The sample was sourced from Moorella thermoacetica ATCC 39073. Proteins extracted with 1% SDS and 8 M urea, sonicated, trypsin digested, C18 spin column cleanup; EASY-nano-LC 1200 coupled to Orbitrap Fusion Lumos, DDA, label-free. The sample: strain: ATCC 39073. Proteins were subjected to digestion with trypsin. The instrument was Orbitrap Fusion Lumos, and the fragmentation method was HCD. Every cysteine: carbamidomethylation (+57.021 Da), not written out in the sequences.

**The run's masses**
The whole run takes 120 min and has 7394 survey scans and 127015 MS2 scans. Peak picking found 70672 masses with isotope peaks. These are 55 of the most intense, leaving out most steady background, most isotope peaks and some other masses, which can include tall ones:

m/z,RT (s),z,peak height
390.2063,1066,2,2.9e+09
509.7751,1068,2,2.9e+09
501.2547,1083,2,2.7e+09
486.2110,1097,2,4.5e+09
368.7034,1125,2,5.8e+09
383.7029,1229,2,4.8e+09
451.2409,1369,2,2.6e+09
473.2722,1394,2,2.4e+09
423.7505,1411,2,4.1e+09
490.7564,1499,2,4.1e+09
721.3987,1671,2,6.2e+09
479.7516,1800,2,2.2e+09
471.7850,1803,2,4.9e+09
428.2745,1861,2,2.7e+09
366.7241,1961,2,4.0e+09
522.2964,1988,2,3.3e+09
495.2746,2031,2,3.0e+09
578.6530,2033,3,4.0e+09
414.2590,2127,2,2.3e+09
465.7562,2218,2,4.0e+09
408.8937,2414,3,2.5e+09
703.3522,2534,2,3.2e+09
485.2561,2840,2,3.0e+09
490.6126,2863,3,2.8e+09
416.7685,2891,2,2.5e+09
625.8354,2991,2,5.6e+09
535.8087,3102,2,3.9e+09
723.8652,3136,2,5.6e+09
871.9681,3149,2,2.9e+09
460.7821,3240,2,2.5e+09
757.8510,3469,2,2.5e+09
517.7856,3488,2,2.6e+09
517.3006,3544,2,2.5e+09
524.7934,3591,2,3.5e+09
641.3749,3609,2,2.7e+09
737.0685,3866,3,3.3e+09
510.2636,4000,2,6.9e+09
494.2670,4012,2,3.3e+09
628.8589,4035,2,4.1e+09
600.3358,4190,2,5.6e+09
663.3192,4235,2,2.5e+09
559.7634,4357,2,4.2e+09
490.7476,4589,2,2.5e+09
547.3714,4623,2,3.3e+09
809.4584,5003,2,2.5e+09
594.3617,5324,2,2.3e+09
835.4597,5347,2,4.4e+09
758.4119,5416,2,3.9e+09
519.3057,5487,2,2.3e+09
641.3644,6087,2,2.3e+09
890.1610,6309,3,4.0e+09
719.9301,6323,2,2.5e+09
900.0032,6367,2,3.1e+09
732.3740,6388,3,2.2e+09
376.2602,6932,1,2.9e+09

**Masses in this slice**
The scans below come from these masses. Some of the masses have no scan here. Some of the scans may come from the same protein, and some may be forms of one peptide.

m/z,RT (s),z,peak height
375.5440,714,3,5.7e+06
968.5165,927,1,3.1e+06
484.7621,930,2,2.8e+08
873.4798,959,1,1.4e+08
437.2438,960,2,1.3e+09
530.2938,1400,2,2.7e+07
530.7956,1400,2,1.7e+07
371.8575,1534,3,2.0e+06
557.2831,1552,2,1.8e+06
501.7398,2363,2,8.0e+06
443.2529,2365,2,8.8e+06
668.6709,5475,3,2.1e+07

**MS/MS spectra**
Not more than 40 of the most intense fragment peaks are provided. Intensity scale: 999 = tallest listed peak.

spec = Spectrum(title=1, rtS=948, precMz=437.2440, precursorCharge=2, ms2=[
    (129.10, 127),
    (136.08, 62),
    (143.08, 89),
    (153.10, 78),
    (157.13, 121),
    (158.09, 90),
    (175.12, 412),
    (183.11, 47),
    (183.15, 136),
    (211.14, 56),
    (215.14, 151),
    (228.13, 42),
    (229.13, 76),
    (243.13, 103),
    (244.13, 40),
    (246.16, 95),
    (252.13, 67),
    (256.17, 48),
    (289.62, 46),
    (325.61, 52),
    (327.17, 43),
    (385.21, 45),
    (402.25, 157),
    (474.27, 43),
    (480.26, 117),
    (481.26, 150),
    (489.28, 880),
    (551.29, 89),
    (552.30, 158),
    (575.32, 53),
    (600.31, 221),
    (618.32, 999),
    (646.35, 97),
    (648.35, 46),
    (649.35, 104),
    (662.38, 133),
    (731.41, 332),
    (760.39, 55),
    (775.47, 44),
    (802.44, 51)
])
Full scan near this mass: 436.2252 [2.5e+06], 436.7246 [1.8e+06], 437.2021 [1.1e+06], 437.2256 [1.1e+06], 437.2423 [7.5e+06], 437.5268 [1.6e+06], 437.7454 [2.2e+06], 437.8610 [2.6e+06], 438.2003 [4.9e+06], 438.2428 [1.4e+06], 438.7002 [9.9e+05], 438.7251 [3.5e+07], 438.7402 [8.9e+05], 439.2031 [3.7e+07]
Identified fragments: {"b(2)": 143.08, "y(1)-NH3": 158.09, "y(1)": 175.12, "int. IE-CO": 215.14, "y(2)-NH3": 229.13, "int. IE": 243.13, "int. SGV": 244.13, "y(2)": 246.16, "b(3)": 256.17, "b(4)": 385.21, "y(4)": 402.25, "y(5)": 489.28, "y(6)-H2O": 600.31, "y(6)": 618.32, "y(7)": 731.41, "y(8)": 802.44}
ID: AAIESGVAR
Confidence: 0.99
Probable co-eluting peptide: LNATVEAR [z=2] - b(2) 228.13, y(4) 474.27, y(5) 575.32, y(6) 646.35, y(7) 760.39

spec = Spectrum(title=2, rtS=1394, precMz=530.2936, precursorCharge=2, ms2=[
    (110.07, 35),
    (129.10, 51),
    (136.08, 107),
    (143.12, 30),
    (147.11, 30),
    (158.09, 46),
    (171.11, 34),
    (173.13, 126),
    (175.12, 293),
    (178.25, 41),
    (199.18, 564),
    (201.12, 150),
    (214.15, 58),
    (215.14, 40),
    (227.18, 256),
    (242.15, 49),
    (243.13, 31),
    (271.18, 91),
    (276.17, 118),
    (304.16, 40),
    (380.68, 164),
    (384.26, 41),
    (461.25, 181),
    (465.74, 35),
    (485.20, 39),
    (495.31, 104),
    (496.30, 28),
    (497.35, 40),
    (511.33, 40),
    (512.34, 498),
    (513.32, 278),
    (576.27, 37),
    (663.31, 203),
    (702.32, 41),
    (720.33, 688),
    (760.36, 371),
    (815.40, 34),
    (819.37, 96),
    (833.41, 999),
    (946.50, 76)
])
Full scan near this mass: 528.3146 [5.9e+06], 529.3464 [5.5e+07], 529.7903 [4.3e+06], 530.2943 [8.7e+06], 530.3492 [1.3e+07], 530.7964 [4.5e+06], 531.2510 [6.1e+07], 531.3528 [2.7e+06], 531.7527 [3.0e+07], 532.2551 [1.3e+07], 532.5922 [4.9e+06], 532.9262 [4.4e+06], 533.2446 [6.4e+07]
Identified fragments: {"int. IG-CO": 143.12, "y(1)-NH3": 158.09, "int. IG": 171.11, "y(1)": 175.12, "a(2)": 199.18, "b(2)": 227.18, "y(4)": 461.25, "y(6)": 663.31, "y(7)-H2O": 702.32, "y(7)": 720.33, "y(8)-H2O": 815.40, "y(8)": 833.41, "y(9)": 946.50}
ID: IIIGSDSQAR
Confidence: 0.99

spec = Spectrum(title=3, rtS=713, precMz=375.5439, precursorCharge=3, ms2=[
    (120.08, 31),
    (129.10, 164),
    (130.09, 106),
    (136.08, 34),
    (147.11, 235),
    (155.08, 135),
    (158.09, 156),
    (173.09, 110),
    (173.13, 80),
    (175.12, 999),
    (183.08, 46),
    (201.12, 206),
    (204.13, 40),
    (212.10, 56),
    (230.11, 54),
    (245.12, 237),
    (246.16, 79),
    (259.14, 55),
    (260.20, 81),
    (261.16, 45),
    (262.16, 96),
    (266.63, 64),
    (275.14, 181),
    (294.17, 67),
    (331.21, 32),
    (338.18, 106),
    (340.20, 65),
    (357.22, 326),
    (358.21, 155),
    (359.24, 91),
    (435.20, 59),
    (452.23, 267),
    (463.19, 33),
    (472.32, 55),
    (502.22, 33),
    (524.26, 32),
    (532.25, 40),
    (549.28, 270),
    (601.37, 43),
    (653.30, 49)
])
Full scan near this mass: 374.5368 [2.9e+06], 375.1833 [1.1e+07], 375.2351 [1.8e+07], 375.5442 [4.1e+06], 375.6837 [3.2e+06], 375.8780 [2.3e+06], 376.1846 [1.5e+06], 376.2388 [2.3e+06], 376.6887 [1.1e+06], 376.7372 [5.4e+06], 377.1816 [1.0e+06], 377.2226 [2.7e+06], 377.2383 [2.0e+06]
Identified fragments: {"y(1)-NH3": 158.09, "y(1)": 175.12, "y(2)": 246.16, "b(2)": 294.17, "y(3)": 359.24, "y(4)": 472.32, "b(4)": 524.26, "y(5)": 601.37, "b(5)": 653.30}
ID: RHTEELIAR
Confidence: 0.99

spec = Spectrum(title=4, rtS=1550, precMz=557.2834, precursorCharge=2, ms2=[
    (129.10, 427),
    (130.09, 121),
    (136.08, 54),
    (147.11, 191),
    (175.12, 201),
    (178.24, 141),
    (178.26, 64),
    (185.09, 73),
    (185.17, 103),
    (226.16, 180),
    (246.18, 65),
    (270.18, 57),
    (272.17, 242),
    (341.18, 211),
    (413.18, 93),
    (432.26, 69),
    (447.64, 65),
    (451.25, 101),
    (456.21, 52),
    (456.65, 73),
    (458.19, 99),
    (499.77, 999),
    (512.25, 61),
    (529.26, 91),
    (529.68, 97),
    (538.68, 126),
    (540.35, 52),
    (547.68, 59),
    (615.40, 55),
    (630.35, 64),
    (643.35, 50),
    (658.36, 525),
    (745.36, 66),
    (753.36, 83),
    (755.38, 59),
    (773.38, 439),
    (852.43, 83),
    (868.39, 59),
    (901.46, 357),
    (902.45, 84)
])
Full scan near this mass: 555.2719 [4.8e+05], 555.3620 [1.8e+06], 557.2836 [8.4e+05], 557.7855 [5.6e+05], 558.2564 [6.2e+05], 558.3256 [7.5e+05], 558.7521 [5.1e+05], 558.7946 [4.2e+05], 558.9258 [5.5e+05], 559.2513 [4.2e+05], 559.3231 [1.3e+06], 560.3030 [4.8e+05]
Identified fragments: {"y(1)-H2O": 129.10, "y(1)-NH3": 130.09, "y(1)": 147.11, "a(2)": 185.09, "int. PK": 226.16, "y(2)": 246.18, "b(3)": 341.18, "int. PEW": 413.18, "y(3)": 432.26, "y(7)^2": 451.25, "b(4)": 456.21, "y(8)^2": 499.77, "int. PEWV": 512.25, "y(5)": 658.36, "int. PKDPEW": 753.36, "y(6)-H2O": 755.38, "y(6)": 773.38, "b(7)": 868.39}
ID: DPKDPEWVK
Confidence: 0.99

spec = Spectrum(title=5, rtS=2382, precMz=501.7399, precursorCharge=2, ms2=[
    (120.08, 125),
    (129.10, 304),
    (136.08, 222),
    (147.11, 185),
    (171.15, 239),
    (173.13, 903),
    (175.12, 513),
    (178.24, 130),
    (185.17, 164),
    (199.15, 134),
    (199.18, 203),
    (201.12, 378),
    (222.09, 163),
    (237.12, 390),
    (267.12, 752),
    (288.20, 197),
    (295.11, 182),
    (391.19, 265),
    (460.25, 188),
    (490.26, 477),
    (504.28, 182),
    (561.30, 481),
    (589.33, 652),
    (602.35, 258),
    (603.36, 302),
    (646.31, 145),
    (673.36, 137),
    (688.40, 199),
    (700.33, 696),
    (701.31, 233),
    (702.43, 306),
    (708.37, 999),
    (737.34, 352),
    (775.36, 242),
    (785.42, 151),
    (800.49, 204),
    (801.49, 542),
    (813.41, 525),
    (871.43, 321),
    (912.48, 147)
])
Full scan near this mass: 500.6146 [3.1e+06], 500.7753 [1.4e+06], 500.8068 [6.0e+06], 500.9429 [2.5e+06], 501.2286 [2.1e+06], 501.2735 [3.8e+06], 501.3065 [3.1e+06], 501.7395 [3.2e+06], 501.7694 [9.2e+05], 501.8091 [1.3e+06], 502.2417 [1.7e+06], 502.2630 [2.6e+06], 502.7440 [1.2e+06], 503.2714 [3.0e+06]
Identified fragments: {"F immonium": 120.08, "Y immonium": 136.08, "y(1)": 175.12, "a(2)": 267.12, "b(2)": 295.11, "y(4)": 460.25, "y(5)": 561.30, "y(6)": 708.37, "y(7)": 871.43}
ID: MYFTSPTR
Confidence: 0.99
Probable co-eluting peptide: VREDAELVVVSER [z=3] - y(3) 391.19, y(4) 490.26, y(5) 589.33, y(6) 688.40, b(6) 700.33, b(7) 813.41, b(8) 912.48

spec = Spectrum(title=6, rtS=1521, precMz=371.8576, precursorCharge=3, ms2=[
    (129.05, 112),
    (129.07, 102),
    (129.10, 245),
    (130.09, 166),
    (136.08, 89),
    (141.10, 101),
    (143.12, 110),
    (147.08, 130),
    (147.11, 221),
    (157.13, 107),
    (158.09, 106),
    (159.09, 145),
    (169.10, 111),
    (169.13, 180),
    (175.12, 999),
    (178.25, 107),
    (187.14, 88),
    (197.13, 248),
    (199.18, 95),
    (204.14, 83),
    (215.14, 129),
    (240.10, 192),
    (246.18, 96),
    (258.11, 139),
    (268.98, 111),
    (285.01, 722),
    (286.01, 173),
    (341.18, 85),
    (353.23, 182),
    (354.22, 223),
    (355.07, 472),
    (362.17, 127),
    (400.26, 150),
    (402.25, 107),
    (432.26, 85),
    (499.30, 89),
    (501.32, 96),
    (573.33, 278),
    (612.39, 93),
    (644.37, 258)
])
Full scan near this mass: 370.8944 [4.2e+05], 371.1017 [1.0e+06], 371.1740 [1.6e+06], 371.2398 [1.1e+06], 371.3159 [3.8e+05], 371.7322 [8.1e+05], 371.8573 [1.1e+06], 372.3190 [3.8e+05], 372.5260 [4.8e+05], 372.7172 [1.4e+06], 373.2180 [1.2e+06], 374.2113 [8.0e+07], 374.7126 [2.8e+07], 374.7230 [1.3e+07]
The same neutral mass as scan 4, at another charge and at about the same time. Recurring here: scan 4's b(3), y(1), y(2) and y(3).
Identified fragments: {"y(1)-H2O": 129.10, "y(1)-NH3": 130.09, "y(1)": 147.11, "W immonium": 159.09, "y(2)": 246.18, "b(3)": 341.18, "y(3)": 432.26}
ID: DPKDPEWVK
Confidence: 0.90

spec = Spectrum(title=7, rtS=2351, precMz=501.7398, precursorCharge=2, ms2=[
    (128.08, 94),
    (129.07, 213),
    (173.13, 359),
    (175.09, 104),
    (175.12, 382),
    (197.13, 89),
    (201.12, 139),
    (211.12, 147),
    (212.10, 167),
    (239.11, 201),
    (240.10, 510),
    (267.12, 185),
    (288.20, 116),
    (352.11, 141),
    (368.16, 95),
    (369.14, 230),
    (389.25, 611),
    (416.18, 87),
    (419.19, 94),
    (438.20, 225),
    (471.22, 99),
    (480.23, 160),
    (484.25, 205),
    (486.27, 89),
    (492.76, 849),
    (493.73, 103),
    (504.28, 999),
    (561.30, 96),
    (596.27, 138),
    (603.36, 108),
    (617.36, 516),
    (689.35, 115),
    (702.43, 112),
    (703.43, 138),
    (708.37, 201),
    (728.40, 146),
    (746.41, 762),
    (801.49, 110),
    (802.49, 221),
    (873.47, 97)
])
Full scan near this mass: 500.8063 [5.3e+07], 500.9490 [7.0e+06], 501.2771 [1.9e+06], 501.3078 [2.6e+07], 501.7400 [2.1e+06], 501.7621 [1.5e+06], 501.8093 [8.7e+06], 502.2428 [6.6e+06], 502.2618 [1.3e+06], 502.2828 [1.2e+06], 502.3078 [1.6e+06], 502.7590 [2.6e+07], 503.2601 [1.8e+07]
Same precursor as scan 5. Recurring here: scan 5's y(1), y(5) and y(6).
Identified fragments: {"y(1)": 175.12, "a(2)": 267.12, "y(5)": 561.30, "y(6)": 708.37}
ID: MYFTSPTR
Confidence: 0.90

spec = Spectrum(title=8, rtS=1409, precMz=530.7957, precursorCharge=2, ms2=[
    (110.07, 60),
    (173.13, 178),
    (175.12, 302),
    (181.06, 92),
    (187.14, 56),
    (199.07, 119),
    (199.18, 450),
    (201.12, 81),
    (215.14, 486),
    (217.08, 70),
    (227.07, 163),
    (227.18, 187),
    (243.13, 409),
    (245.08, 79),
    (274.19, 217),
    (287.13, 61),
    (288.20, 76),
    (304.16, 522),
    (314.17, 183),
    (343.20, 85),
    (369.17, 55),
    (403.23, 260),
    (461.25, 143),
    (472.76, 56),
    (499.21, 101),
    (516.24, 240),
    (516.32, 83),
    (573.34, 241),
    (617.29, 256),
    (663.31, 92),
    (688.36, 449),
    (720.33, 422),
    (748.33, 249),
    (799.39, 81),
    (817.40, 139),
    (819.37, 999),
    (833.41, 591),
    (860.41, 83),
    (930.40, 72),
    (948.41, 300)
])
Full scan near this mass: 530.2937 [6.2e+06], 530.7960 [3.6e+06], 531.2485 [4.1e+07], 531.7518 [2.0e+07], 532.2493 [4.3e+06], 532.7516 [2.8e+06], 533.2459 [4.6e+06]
Identified fragments: {"y(1)": 175.12, "a(2)": 199.18, "b(2)": 227.18, "int. SQA": 287.13, "y(4)": 461.25, "y(6)": 663.31, "y(7)": 720.33, "y(8)": 833.41}
ID: IIIGSDSQAR isolated at M+1
Confidence: 0.99

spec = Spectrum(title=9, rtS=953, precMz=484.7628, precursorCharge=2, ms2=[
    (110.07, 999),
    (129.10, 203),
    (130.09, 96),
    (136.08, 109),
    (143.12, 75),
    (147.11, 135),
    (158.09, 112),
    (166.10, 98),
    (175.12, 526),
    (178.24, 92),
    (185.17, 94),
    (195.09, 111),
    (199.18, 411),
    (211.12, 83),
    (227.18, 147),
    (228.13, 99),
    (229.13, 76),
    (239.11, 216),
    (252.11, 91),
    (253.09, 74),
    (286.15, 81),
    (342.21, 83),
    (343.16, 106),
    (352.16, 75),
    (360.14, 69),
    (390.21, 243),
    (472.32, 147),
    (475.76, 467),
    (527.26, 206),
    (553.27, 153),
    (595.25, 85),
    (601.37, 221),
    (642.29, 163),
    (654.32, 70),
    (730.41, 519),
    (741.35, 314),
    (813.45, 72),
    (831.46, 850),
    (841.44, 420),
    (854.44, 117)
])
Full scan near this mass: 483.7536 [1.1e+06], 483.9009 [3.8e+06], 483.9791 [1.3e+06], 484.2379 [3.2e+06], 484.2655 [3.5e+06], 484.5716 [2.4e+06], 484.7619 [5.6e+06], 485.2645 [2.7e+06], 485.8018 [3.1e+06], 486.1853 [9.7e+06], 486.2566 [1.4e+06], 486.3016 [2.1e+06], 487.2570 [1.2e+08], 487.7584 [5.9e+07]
Compared with scan 3, this peptide measures about 156.10 Da lighter. The peaks in common include scan 3's y(1), y(4) and y(5).
Identified fragments: {"H immonium": 110.07, "y(1)-NH3": 158.09, "y(1)": 175.12, "int. LI-CO": 199.18, "a(2)": 211.12, "int. LI": 227.18, "y(2)-NH3": 229.13, "b(2)": 239.11, "y(3)-NH3": 342.21, "int. TEE": 360.14, "y(4)": 472.32, "precursor-H2O^2": 475.76, "y(5)": 601.37, "y(6)": 730.41, "y(7)-H2O": 813.45, "y(7)": 831.46}
ID: HTEELIAR
Confidence: 0.99

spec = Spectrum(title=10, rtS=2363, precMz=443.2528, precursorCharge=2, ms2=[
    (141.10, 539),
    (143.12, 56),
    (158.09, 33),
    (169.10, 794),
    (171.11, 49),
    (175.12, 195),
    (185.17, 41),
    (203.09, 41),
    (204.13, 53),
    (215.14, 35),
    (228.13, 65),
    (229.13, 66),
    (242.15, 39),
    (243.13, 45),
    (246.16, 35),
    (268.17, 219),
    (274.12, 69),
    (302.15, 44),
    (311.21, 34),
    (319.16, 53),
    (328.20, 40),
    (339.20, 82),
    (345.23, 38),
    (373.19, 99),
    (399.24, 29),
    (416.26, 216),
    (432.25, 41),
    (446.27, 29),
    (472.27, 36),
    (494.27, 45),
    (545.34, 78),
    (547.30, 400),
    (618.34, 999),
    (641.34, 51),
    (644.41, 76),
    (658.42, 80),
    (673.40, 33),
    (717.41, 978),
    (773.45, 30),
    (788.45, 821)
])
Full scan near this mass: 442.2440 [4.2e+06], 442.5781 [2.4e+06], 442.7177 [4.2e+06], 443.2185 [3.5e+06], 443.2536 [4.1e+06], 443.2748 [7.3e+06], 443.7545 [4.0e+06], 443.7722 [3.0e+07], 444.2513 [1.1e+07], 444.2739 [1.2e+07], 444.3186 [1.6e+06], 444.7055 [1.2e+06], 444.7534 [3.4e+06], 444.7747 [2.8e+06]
Identified fragments: {"a(2)": 141.10, "int. AV-CO": 143.12, "y(1)-NH3": 158.09, "b(2)": 169.10, "int. AV": 171.11, "y(1)": 175.12, "int. AM": 203.09, "y(2)-NH3": 229.13, "int. AVA": 242.15, "y(2)": 246.16, "b(3)": 268.17, "int. AMA": 274.12, "int. VAM": 302.15, "a(4)": 311.21, "y(3)-NH3": 328.20, "b(4)": 339.20, "y(3)": 345.23, "int. AVAM": 373.19, "y(4)-NH3": 399.24, "y(4)": 416.26, "y(5)": 547.30, "y(6)": 618.34, "y(7)": 717.41, "y(8)": 788.45}
ID: PAVAMAVAR
Confidence: 0.99

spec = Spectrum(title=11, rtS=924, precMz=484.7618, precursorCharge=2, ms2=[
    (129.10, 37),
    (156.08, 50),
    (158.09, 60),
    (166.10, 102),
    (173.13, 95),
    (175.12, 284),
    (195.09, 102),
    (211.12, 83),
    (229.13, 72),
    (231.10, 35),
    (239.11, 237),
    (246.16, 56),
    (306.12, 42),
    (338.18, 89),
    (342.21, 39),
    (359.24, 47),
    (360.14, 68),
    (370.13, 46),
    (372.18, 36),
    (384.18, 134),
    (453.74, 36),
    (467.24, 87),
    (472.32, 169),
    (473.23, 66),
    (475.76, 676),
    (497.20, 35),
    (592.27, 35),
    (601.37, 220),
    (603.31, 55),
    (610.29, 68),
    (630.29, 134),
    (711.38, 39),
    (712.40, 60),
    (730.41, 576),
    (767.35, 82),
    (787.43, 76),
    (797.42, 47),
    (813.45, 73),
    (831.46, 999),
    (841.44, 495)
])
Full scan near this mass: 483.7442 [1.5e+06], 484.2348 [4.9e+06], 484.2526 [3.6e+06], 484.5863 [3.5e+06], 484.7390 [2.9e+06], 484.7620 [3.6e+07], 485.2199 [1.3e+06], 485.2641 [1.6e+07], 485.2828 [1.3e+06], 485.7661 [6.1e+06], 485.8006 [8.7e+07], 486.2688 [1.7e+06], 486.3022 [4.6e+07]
Same precursor as scan 9 and at about the same time. The peaks in common include that scan's b(2), y(1), y(4), y(5), y(6) and y(7).
Identified fragments: {"y(1)-NH3": 158.09, "y(1)": 175.12, "a(2)": 211.12, "y(2)-NH3": 229.13, "int. TE": 231.10, "b(2)": 239.11, "y(2)": 246.16, "y(3)-NH3": 342.21, "y(3)": 359.24, "int. TEE": 360.14, "int. EEL": 372.18, "y(4)": 472.32, "int. TEEL": 473.23, "precursor-H2O^2": 475.76, "b(4)": 497.20, "b(5)-H2O": 592.27, "y(5)": 601.37, "b(5)": 610.29, "y(6)-H2O": 712.40, "y(6)": 730.41, "y(7)-H2O": 813.45, "y(7)": 831.46}
ID: HTEELIAR
Confidence: 0.99

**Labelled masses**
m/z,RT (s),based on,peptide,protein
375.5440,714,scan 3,RHTEELIAR,Malate dehydrogenase (Oxaloacetate decarboxylating) (Q2RLF4)
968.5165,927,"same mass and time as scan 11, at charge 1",HTEELIAR,Malate dehydrogenase (Oxaloacetate decarboxylating) (Q2RLF4)
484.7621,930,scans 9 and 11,HTEELIAR,Malate dehydrogenase (Oxaloacetate decarboxylating) (Q2RLF4)
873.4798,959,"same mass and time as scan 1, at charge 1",AAIESGVAR,Malate dehydrogenase (Oxaloacetate decarboxylating) (Q2RLF4)
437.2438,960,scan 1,AAIESGVAR,Malate dehydrogenase (Oxaloacetate decarboxylating) (Q2RLF4)
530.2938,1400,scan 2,IIIGSDSQAR,DUF458 domain-containing protein (A0A1D7X6Q8)
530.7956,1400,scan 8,IIIGSDSQAR isolated at M+1,DUF458 domain-containing protein (A0A1D7X6Q8)
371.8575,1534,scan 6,DPKDPEWVK,Malate dehydrogenase (Oxaloacetate decarboxylating) (Q2RLF4)
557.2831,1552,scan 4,DPKDPEWVK,Malate dehydrogenase (Oxaloacetate decarboxylating) (Q2RLF4)
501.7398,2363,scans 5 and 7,MYFTSPTR,DUF458 domain-containing protein (A0A1D7X6Q8)
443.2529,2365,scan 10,PAVAMAVAR,Malate dehydrogenase (Oxaloacetate decarboxylating) (Q2RLF4)
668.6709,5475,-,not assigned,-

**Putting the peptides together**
- Scans 1, 3, 4, 6, 9, 10 and 11: 5 peptides of Malate dehydrogenase (Oxaloacetate decarboxylating) (Moth_0401, Q2RLF4). These scans cover residues 371-406 of its 407 residues.
- Scans 2, 5, 7 and 8: 2 peptides of DUF458 domain-containing protein (Maut_00057, A0A1D7X6Q8, Neomoorella thermoacetica). These scans cover residues 1-8 and 34-43 of its 158 residues.